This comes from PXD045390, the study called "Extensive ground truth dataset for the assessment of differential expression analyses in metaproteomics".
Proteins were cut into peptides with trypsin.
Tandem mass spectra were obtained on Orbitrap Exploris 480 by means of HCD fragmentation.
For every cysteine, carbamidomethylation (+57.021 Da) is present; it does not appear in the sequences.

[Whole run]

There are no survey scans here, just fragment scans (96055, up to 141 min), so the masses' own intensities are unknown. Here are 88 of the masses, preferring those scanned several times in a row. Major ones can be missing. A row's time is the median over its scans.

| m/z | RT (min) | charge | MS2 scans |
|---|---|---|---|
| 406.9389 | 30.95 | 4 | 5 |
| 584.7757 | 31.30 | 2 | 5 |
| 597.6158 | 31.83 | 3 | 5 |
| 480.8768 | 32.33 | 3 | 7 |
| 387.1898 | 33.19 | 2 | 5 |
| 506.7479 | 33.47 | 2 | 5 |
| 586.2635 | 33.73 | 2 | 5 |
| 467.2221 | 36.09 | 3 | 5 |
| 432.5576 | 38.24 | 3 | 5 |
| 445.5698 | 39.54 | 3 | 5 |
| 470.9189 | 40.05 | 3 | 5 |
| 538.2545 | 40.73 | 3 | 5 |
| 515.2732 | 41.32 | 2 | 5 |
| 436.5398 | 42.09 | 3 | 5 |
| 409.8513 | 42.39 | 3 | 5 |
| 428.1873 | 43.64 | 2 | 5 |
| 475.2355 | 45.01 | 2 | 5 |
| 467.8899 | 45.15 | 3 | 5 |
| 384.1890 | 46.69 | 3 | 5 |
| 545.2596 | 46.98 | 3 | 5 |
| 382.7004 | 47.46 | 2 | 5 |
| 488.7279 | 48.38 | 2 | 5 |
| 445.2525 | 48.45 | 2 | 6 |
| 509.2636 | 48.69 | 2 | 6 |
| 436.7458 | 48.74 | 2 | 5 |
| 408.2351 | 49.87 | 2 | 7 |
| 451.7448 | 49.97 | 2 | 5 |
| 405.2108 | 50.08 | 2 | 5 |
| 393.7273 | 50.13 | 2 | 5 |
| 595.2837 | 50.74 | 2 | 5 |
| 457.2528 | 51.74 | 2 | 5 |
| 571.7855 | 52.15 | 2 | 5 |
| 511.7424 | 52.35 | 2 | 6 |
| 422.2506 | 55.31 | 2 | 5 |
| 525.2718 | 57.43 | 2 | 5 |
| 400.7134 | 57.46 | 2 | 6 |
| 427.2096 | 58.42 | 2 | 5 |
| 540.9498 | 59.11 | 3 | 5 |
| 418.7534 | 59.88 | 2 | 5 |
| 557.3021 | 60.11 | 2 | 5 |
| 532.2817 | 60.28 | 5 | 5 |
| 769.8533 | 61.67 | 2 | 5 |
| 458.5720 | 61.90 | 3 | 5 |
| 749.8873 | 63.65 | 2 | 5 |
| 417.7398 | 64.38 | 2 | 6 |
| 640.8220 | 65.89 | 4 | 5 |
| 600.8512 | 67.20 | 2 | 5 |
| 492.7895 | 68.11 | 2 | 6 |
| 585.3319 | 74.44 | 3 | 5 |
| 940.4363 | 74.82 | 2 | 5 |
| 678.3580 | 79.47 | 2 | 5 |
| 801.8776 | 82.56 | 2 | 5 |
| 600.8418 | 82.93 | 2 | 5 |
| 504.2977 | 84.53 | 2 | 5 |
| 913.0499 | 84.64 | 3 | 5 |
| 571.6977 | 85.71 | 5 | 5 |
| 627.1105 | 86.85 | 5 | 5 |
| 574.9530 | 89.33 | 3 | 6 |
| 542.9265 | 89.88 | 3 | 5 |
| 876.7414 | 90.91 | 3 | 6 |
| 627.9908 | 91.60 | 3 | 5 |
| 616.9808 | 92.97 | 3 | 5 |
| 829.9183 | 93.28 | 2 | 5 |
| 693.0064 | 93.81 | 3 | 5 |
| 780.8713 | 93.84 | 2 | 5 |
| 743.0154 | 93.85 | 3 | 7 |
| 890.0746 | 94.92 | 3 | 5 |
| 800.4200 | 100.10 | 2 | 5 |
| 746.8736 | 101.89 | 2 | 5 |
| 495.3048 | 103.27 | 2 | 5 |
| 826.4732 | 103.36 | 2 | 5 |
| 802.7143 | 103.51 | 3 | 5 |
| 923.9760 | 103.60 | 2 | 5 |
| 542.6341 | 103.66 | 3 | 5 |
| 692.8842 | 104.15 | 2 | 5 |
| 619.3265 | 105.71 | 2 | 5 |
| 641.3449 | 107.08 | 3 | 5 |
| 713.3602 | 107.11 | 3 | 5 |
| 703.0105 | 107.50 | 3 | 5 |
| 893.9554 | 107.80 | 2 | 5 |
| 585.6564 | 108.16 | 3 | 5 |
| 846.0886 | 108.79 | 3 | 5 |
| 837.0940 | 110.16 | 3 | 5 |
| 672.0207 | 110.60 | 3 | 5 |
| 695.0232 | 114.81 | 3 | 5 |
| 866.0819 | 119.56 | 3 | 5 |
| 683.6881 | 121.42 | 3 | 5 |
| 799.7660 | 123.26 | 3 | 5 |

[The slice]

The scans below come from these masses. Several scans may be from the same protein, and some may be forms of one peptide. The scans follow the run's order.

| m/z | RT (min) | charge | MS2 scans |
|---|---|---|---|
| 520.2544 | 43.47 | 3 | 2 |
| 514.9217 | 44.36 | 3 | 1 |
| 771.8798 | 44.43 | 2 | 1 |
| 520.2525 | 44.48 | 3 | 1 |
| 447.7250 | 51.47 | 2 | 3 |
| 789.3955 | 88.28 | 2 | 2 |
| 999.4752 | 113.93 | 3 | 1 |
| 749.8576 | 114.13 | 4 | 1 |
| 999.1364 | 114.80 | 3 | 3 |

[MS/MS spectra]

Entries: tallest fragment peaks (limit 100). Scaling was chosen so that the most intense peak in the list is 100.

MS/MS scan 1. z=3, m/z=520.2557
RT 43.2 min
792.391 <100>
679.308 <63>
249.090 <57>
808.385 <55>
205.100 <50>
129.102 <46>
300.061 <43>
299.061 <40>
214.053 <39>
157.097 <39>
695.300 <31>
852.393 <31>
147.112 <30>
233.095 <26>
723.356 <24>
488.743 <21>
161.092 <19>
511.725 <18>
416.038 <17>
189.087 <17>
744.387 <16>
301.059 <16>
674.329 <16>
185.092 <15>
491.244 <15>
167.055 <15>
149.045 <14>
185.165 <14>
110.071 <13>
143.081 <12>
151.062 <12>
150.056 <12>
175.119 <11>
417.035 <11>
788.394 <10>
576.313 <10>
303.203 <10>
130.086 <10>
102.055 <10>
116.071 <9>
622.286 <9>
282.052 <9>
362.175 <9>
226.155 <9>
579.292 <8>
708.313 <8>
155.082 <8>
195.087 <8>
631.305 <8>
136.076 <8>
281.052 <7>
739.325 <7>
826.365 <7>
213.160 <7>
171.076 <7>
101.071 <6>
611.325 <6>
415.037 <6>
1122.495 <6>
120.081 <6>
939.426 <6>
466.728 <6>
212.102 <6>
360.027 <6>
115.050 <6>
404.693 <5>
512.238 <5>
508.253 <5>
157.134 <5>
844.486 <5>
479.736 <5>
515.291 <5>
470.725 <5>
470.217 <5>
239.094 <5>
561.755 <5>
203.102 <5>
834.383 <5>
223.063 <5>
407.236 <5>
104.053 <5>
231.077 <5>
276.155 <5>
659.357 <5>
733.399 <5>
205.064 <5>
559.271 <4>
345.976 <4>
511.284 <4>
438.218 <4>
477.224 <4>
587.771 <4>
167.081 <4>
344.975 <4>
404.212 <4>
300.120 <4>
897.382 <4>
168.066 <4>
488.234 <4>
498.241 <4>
Annotation: 101.071 = immonium Q; 104.053 = immonium M; 115.050 = b2; 175.119 = y1; 212.102 = b3; 508.253 = y4; 515.291 = y5-CH4SO; 561.755 = y10^2; 579.292 = y5; 674.329 = y12^2; 733.399 = b8; 739.325 = y6; 826.365 = y7; 897.382 = y8; 1122.495 = y10
Leading candidate: GGPPKPQASCAM[Oxidation]SVR
Confidence: 0.90
Another precursor seems to contribute: TM[Oxidation]LGMSQEK, charge 2, m/z 520.74; its peaks: 147.112 = y1; 249.090 = b2; 276.155 = y2; 362.175 = b3; 404.212 = y3; 491.244 = y4; 622.286 = y5; 679.308 = y6; 792.391 = y7; 939.426 = y8

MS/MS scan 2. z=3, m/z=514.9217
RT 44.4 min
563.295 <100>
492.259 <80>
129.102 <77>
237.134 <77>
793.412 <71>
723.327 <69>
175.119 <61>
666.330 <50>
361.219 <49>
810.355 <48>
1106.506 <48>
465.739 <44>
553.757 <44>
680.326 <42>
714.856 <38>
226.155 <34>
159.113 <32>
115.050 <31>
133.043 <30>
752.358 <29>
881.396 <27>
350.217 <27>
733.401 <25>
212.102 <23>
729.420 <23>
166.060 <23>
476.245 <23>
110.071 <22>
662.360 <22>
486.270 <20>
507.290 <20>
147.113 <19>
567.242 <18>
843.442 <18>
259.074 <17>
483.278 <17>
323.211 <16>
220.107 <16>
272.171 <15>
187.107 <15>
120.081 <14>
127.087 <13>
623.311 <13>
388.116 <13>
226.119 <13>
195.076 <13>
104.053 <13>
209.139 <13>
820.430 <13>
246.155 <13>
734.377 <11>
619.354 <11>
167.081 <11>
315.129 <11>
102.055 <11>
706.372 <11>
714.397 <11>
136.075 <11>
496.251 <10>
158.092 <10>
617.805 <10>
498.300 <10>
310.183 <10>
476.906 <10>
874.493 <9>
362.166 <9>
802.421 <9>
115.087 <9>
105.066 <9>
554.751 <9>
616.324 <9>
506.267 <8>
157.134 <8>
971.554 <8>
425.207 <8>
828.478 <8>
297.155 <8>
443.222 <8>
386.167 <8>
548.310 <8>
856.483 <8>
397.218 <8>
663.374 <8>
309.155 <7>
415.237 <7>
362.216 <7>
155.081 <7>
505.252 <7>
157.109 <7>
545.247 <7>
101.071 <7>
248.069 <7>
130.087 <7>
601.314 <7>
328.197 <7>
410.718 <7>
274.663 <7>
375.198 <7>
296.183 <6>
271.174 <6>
Compared with scan 1, this peptide measures about 16.00 Da lighter. The peaks in common include that scan's b2, b3, b8 and y1. Shifted by that mass: scan 1's y4 to 492.259, y5 to 563.295, y6 to 723.327, y7 to 810.355, y8 to 881.396.
Annotation: 101.071 = immonium Q; 104.053 = immonium M; 115.050 = b2; 127.087 = internal GP-CO; 133.043 = immonium C(cam); 155.081 = internal GP; 157.109 = y1-H2O; 158.092 = y1-NH3; 159.113 = internal SV-CO; 175.119 = y1; 187.107 = internal SV; 212.102 = b3; 226.119 = internal PQ; 226.155 = internal PK; 248.069 = internal SC; 297.155 = internal PQA; 309.155 = b4; 361.219 = y3; 362.166 = y6^2; 410.718 = b9^2; 476.906 = y13^3; 492.259 = y4; 545.247 = y10-NH3^2; 553.757 = y10^2; 563.295 = y5; 617.805 = y11^2; 619.354 = internal PPKPQA; 662.360 = b7; 666.330 = y12^2; 714.856 = y13^2; 723.327 = y6; 733.401 = b8; 802.421 = b9-H2O; 810.355 = y7; 820.430 = b9; 881.396 = y8; 1106.506 = y10
Leading candidate: GGPPKPQASCAMSVR
Confidence: 0.99

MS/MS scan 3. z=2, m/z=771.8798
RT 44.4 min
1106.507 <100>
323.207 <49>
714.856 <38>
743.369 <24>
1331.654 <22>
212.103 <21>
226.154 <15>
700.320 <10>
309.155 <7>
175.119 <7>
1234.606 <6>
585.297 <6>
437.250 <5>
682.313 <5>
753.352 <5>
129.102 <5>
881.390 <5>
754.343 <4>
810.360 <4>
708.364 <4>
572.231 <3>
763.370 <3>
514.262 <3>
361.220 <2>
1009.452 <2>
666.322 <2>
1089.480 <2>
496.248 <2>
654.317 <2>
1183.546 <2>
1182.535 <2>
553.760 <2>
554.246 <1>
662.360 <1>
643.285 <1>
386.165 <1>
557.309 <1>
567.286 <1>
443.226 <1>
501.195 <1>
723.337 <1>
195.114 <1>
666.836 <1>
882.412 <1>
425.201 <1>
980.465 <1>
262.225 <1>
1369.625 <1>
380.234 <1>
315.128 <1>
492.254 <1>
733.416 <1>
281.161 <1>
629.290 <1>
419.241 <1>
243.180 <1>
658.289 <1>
Same neutral mass as scan 2, at another charge and at about the same time. The peaks in common include that scan's y1, y3, y4, y7, y8, y10, y10^2 and y13^2.
Annotation: 175.119 = y1; 195.114 = internal PP; 212.103 = b3; 226.154 = internal PK; 281.161 = a4; 309.155 = b4; 323.207 = internal PPK; 361.220 = y3; 419.241 = b5-H2O; 437.250 = b5; 492.254 = y4; 553.760 = y10^2; 662.360 = b7; 714.856 = y13^2; 743.369 = y14^2; 763.370 = parent-NH3^2; 810.360 = y7; 881.390 = y8; 980.465 = b10; 1009.452 = y9; 1089.480 = y10-NH3; 1106.507 = y10; 1182.535 = b12; 1183.546 = b12 isotope; 1234.606 = y11; 1331.654 = y12
Leading candidate: GGPPKPQASCAMSVR
Confidence: 0.99

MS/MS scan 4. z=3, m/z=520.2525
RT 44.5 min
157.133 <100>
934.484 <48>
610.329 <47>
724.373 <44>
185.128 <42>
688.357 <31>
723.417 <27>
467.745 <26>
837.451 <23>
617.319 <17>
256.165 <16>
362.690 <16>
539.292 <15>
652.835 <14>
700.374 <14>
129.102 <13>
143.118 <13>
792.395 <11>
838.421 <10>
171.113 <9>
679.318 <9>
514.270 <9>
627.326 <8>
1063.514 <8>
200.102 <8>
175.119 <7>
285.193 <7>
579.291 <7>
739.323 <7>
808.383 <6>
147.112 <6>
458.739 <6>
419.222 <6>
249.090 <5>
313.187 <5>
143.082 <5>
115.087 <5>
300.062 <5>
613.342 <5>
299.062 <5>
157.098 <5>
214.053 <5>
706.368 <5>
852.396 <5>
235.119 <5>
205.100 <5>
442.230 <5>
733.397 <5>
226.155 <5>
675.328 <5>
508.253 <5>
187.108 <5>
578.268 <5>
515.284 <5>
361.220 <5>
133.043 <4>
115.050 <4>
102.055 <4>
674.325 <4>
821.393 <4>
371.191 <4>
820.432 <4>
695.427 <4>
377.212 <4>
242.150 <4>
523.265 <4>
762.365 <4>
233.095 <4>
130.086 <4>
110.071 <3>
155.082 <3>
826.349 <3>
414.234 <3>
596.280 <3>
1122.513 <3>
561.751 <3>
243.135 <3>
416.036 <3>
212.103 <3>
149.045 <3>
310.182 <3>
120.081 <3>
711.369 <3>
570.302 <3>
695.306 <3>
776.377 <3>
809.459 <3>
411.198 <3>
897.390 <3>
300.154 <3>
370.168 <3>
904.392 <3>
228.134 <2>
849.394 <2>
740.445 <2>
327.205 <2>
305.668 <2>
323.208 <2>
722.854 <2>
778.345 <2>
Same precursor as scan 1. Recurring here: that scan's y4, y5, y6, y7, y8, y10, y10^2 and y12^2.
Annotation: 115.050 = b2; 133.043 = immonium C(cam); 175.119 = y1; 212.103 = b3; 361.220 = y3; 370.168 = y6^2; 508.253 = y4; 561.751 = y10^2; 579.291 = y5; 674.325 = y12^2; 675.328 = y6-CH4SO; 722.854 = y13^2; 733.397 = b8; 739.323 = y6; 820.432 = b9; 826.349 = y7; 897.390 = y8; 1122.513 = y10
Leading candidate: GGPPKPQASCAM[Oxidation]SVR
Confidence: 0.90
Another precursor seems to contribute: RLGPDALNPGSQAHK, charge 3, m/z 520.95; its peaks: 147.112 = y1; 539.292 = b5; 570.302 = y5; 610.329 = b6; 723.417 = b7; 724.373 = y7; 837.451 = b8; 838.421 = y8

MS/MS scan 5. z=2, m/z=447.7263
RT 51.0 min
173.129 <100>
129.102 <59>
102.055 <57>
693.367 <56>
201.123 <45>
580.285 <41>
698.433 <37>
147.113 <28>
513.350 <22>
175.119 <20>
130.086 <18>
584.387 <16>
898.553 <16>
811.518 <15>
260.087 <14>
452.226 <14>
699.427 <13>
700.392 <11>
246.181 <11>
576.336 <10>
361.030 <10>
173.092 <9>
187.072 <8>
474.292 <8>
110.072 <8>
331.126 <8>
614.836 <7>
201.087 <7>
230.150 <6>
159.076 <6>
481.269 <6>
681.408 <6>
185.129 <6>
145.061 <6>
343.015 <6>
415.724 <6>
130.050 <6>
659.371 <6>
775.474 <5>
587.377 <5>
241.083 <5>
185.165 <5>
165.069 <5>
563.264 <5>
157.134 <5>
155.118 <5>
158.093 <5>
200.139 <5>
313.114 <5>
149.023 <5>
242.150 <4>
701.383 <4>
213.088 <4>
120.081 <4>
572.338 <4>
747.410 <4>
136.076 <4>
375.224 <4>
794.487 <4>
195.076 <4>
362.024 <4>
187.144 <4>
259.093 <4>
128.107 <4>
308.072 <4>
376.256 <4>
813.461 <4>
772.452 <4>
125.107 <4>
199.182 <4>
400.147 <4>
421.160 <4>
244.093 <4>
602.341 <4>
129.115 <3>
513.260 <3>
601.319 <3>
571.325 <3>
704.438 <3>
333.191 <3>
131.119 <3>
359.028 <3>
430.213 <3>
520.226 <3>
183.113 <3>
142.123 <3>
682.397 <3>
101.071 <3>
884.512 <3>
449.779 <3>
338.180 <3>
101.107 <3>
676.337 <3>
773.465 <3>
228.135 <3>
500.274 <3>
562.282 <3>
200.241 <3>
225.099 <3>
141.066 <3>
Annotation: 101.107 = immonium K; 102.055 = immonium E; 129.102 = y1-H2O; 130.086 = y1-NH3; 147.113 = y1; 246.181 = y2; 308.072 = b2; 375.224 = y3; 415.724 = parent-CH4SO^2; 421.160 = b3; 474.292 = y4; 520.226 = b4; 587.377 = y5; 747.410 = y6
Leading candidate: M[Oxidation]CLVEVK
Confidence: 0.90

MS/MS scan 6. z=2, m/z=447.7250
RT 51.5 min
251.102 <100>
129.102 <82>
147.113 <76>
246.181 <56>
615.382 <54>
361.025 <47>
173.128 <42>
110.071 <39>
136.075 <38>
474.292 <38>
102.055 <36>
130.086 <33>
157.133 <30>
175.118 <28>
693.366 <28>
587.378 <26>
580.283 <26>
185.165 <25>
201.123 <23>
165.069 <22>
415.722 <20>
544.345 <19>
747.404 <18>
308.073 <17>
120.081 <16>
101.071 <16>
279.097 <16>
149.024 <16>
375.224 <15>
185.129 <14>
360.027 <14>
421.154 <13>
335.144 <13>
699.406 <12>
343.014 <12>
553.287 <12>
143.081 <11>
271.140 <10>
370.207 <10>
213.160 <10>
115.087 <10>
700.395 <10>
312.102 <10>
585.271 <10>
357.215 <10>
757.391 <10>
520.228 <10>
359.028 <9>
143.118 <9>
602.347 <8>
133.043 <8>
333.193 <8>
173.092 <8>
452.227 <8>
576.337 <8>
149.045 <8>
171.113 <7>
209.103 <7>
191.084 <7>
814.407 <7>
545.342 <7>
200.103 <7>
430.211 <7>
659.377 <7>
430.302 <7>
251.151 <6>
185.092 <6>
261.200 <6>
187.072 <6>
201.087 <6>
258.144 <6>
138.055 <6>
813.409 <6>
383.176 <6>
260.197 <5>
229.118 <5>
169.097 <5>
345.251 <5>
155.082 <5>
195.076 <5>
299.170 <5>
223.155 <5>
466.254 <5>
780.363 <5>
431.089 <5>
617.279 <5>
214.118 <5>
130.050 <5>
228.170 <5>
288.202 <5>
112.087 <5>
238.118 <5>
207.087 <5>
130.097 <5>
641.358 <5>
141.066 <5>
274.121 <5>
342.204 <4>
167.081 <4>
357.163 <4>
Same precursor as scan 5 and at about the same time. The peaks in common include scan 5's b3, b4, y1, y2, y3, y4, y5 and y6.
Annotation: 102.055 = immonium E; 129.102 = y1-H2O; 130.086 = y1-NH3; 133.043 = immonium C(cam); 147.113 = y1; 228.170 = y2-H2O; 246.181 = y2; 308.073 = b2; 342.204 = internal LVE; 357.215 = y3-H2O; 375.224 = y3; 415.722 = parent-CH4SO^2; 421.154 = b3; 474.292 = y4; 520.228 = b4; 585.271 = b5-CH4SO; 587.378 = y5; 747.404 = y6
Leading candidate: M[Oxidation]CLVEVK
Confidence: 0.99

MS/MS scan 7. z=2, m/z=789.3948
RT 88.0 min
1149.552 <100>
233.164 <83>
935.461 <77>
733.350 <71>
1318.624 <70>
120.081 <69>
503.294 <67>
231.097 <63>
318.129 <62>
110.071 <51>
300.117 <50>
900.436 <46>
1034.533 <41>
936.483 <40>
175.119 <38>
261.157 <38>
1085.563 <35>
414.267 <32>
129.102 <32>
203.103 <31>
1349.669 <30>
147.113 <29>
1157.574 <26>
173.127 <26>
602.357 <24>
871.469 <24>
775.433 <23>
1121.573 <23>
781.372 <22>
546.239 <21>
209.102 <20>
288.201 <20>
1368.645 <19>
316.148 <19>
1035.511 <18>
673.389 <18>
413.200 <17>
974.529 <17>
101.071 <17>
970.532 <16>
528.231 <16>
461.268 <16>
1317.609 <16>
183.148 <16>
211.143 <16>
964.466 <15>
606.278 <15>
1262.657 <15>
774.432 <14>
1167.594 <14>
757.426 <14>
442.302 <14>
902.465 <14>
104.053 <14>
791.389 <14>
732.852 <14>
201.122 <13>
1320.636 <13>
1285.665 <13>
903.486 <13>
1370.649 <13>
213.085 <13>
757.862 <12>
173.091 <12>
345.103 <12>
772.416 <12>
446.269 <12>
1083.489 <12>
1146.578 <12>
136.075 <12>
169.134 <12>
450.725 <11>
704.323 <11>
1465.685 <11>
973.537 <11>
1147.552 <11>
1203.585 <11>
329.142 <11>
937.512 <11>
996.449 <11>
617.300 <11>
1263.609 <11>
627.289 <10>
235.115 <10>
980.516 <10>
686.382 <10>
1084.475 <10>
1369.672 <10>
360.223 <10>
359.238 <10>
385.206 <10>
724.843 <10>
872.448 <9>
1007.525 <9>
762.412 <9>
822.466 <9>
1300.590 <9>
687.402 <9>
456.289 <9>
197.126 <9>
Annotation: 104.053 = immonium M; 175.119 = y1; 203.103 = a2; 213.085 = b2-H2O; 231.097 = b2; 288.201 = y2; 300.117 = b3-H2O; 316.148 = internal SID; 318.129 = b3; 359.238 = y3; 413.200 = b4-H2O; 446.269 = y4; 503.294 = y5; 528.231 = b5-H2O; 546.239 = b5; 627.289 = b6-H2O; 687.402 = y7
Leading candidate: TESIDVMDAIGSAIR
Confidence: 0.99

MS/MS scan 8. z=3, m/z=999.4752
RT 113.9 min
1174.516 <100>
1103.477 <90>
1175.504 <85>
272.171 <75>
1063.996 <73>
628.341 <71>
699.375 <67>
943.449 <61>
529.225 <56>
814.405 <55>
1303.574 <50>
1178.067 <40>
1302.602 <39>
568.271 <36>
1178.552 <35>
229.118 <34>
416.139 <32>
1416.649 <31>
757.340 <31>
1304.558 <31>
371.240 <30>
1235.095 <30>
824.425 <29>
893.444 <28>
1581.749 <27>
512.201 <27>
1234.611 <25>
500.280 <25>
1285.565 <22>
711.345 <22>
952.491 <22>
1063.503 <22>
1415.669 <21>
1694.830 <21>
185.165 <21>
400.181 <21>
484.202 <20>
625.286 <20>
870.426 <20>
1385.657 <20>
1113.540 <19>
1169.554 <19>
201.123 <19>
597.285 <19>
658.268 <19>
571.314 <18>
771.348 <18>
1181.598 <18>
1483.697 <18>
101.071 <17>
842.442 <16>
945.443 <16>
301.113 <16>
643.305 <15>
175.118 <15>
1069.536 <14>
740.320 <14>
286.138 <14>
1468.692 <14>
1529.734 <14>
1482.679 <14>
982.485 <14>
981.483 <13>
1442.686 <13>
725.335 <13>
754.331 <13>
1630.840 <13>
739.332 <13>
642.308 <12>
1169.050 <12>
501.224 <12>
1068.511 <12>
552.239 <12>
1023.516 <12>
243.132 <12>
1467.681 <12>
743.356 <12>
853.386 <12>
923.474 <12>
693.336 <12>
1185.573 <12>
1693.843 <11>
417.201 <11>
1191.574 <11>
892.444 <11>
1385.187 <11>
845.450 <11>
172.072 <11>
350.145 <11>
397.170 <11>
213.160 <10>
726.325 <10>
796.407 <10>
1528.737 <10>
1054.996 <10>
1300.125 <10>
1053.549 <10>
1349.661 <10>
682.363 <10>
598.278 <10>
Annotation: 172.072 = internal GN; 175.118 = y1; 201.123 = a2; 229.118 = b2; 243.132 = internal EI; 272.171 = y2; 286.138 = b3; 301.113 = internal GNE; 350.145 = internal PDH; 371.240 = y3; 400.181 = b4; 416.139 = internal DGNE; 500.280 = y4; 512.201 = b5-NH3; 529.225 = b5; 552.239 = y10^2; 571.314 = y5; 625.286 = b6-NH3; 628.341 = y6; 642.308 = b6; 682.363 = y7-NH3; 699.375 = y7; 711.345 = internal PDHFTL; 725.335 = b13-H2O^2; 743.356 = a7; 754.331 = b7-NH3; 771.348 = b7; 796.407 = y8-H2O; 814.405 = y8; 853.386 = b8-NH3; 870.426 = b8; 943.449 = y9; 1054.996 = y19-H2O^2; 1063.996 = y19^2; 1103.477 = y10; 1113.540 = y20^2; 1169.050 = y21-H2O^2; 1169.554 = y21-NH3^2; 1174.516 = y11; 1178.067 = y21^2; 1234.611 = y22^2; 1285.565 = y12-H2O; 1303.574 = y12; 1304.558 = b24-H2O^2; 1416.649 = y13; 1467.681 = b13; 1468.692 = b13 isotope; 1529.734 = y14; 1693.843 = b15
Leading candidate: IDGNEIEVPDHFTLLQ[Deamidated]ACEDAGAEVPR
Confidence: 0.95

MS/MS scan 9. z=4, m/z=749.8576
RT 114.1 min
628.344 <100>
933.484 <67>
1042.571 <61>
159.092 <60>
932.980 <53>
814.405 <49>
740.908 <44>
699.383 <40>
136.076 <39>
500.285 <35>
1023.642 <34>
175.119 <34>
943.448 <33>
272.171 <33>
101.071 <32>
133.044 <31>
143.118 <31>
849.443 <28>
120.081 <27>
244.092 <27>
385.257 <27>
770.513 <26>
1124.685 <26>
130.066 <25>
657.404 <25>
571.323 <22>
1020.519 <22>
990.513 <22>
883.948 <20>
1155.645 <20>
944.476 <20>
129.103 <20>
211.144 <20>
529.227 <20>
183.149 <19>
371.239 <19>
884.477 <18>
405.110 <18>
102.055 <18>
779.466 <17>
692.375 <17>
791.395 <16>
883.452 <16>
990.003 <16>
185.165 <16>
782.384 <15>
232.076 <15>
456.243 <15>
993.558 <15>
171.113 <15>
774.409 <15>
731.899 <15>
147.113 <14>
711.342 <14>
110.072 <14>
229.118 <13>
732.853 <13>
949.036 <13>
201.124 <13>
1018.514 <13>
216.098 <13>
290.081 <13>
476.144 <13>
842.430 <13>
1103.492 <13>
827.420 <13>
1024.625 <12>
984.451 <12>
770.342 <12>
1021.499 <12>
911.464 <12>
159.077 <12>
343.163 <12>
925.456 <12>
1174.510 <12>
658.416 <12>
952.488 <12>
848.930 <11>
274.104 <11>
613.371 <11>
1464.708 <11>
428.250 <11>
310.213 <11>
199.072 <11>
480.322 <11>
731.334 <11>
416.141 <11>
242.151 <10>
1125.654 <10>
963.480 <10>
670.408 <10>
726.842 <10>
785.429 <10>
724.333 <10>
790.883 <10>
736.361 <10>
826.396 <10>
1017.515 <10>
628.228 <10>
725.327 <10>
Annotation: 101.071 = immonium Q; 102.055 = immonium E; 110.072 = immonium H; 120.081 = immonium F; 133.044 = immonium C(cam); 175.119 = y1; 201.124 = a2; 229.118 = b2; 244.092 = internal DAG; 272.171 = y2; 371.239 = y3; 405.110 = internal CED; 416.141 = internal DGNE; 476.144 = internal ACED; 500.285 = y4; 529.227 = b5; 571.323 = y5; 628.344 = y6; 699.383 = y7; 725.327 = b13-H2O^2; 782.384 = b14-NH3^2; 790.883 = b14^2; 814.405 = y8; 911.464 = b16^2; 925.456 = y9-H2O; 943.448 = y9; 1103.492 = y10; 1174.510 = y11
Leading candidate: IDGNEIEVPDHFTLLQACEDAGAEVPR at M+1
Confidence: 0.98

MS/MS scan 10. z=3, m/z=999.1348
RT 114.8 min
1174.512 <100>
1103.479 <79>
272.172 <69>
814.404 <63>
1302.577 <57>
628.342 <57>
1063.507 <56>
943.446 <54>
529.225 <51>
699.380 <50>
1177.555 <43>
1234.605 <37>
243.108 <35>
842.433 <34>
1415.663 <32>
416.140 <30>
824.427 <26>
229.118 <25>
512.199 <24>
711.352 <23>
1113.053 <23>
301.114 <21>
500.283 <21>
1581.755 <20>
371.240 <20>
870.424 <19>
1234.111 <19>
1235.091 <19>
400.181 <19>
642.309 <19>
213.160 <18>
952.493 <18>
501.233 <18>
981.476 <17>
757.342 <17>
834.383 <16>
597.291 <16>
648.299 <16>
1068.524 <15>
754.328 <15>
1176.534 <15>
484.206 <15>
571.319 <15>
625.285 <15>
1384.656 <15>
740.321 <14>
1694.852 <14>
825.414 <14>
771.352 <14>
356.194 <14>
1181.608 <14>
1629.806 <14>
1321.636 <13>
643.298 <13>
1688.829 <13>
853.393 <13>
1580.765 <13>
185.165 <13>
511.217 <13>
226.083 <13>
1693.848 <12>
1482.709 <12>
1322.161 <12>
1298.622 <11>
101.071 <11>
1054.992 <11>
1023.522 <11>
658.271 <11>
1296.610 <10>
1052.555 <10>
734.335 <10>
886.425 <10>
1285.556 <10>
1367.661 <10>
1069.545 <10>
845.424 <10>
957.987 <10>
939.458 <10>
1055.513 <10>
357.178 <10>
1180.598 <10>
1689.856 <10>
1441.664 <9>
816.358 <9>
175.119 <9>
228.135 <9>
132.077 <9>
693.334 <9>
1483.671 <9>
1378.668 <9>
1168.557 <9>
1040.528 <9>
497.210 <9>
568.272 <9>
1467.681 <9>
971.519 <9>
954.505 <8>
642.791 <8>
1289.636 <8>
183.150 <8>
Against scan 8, the neutral mass is about 1.02 Da lighter. Shared peaks include that scan's y4, y5, y6, y7, y8, y9, y10 and y11. Shifted by that mass, divided by the ion's charge: that scan's y12 to 1302.577, y19^2 to 1063.507, y20^2 to 1113.053, y21^2 to 1177.555, y22^2 to 1234.111.
Annotation: 101.071 = immonium Q; 175.119 = y1; 229.118 = b2; 272.172 = y2; 301.114 = internal GNE; 357.178 = internal NEI; 371.240 = y3; 400.181 = b4; 416.140 = internal DGNE; 500.283 = y4; 501.233 = a5; 511.217 = b5-H2O; 512.199 = b5-NH3; 529.225 = b5; 571.319 = y5; 625.285 = b6-NH3; 628.342 = y6; 642.309 = b6; 642.791 = y12-H2O^2; 699.380 = y7; 734.335 = b13^2; 754.328 = b7-NH3; 771.352 = b7; 814.404 = y8; 853.393 = b8-NH3; 870.424 = b8; 943.446 = y9; 1054.992 = y19-NH3^2; 1063.507 = y19^2; 1103.479 = y10; 1113.053 = y20^2; 1168.557 = y21-H2O^2; 1174.512 = y11; 1177.555 = y21^2; 1234.111 = y22^2; 1234.605 = y22^2 isotope; 1285.556 = y12-NH3; 1289.636 = y23-H2O^2; 1298.622 = y23^2; 1302.577 = y12; 1415.663 = y13; 1441.664 = y26^2; 1467.681 = b13; 1580.765 = b14; 1629.806 = y15; 1693.848 = b15; 1694.852 = b15 isotope
Leading candidate: IDGNEIEVPDHFTLLQACEDAGAEVPR
Confidence: 0.90

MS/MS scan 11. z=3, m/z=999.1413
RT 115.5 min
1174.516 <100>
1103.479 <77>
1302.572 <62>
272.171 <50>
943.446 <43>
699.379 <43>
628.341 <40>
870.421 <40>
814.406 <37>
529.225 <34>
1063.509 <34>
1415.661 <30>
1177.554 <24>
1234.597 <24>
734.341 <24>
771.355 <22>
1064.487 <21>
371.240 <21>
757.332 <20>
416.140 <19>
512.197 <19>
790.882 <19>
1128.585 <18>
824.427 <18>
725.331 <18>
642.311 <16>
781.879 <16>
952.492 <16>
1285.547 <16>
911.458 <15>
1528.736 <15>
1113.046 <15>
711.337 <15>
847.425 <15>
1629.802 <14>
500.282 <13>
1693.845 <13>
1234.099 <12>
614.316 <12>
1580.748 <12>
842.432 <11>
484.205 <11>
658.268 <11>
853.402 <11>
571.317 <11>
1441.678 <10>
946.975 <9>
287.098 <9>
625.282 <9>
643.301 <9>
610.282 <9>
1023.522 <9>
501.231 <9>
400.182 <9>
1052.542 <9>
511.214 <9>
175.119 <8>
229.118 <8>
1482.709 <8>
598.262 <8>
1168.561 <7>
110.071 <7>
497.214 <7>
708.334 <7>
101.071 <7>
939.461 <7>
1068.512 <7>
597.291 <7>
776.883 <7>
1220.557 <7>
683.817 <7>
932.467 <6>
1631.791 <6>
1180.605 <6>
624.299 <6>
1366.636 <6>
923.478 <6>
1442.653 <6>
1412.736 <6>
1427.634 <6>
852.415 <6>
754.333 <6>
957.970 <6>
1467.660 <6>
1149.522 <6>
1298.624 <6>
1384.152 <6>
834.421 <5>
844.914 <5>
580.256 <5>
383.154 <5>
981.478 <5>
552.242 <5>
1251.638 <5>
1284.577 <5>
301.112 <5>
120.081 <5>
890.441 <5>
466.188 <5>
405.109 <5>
Same precursor as scan 10. Shared peaks include that scan's y13, y15, y19^2, y20^2, y21^2, y22^2, y23^2 and y26^2.
Annotation: 101.071 = immonium Q; 110.071 = immonium H; 120.081 = immonium F; 175.119 = y1; 229.118 = b2; 272.171 = y2; 287.098 = internal DGN; 301.112 = internal GNE; 371.240 = y3; 383.154 = b4-NH3; 400.182 = b4; 405.109 = internal CED; 416.140 = internal DGNE; 497.214 = internal PDHF; 500.282 = y4; 501.231 = a5; 511.214 = b5-H2O; 512.197 = b5-NH3; 529.225 = b5; 552.242 = y10^2; 571.317 = y5; 598.262 = internal PDHFT; 610.282 = b11^2; 614.316 = a6; 624.299 = b6-H2O; 625.282 = b6-NH3; 628.341 = y6; 642.311 = b6; 683.817 = b12^2; 699.379 = y7; 708.334 = y13^2; 725.331 = b13-H2O^2; 734.341 = b13^2; 771.355 = b7; 781.879 = b14-H2O^2; 790.882 = b14^2; 814.406 = y8; 847.425 = b15^2; 852.415 = b8-H2O; 853.402 = b8-NH3; 870.421 = b8; 911.458 = b16^2; 943.446 = y9; 946.975 = b17^2; 1063.509 = y19^2; 1064.487 = b10-H2O; 1103.479 = y10; 1113.046 = y20^2; 1168.561 = y21-H2O^2; 1174.516 = y11; 1177.554 = y21^2; 1234.099 = y22^2; 1234.597 = y22^2 isotope; 1285.547 = y12-NH3; 1298.624 = y23^2; 1302.572 = y12; 1366.636 = b12; 1384.152 = y25^2; 1415.661 = y13; 1441.678 = y26^2; 1528.736 = y14; 1580.748 = b14; 1629.802 = y15; 1693.845 = b15
Leading candidate: IDGNEIEVPDHFTLLQACEDAGAEVPR
Confidence: 0.99

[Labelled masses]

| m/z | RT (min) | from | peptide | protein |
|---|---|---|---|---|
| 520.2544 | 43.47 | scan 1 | GGPPKPQASCAM[Oxidation]SVR | nqo3 |
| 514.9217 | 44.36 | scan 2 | GGPPKPQASCAMSVR | nqo3 |
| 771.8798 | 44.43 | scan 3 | GGPPKPQASCAMSVR | nqo3 |
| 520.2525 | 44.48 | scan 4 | GGPPKPQASCAM[Oxidation]SVR | nqo3 |
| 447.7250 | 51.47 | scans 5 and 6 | M[Oxidation]CLVEVK | nqo3 |
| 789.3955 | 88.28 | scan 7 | TESIDVMDAIGSAIR | a variant or close relative of nqo3 |
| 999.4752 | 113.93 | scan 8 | IDGNEIEVPDHFTLLQ[Deamidated]ACEDAGAEVPR | nqo3 |
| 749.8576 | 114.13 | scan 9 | IDGNEIEVPDHFTLLQACEDAGAEVPR at M+1 | nqo3 |
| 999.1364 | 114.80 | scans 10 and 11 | IDGNEIEVPDHFTLLQACEDAGAEVPR | nqo3 |

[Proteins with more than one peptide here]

- Scans 1, 2, 3, 4, 5, 6, 7, 8, 9, 10 and 11: 4 peptides of NADH-quinone oxidoreductase (nqo3, Q1MIK8, Rhizobium johnstonii) or of its close relatives.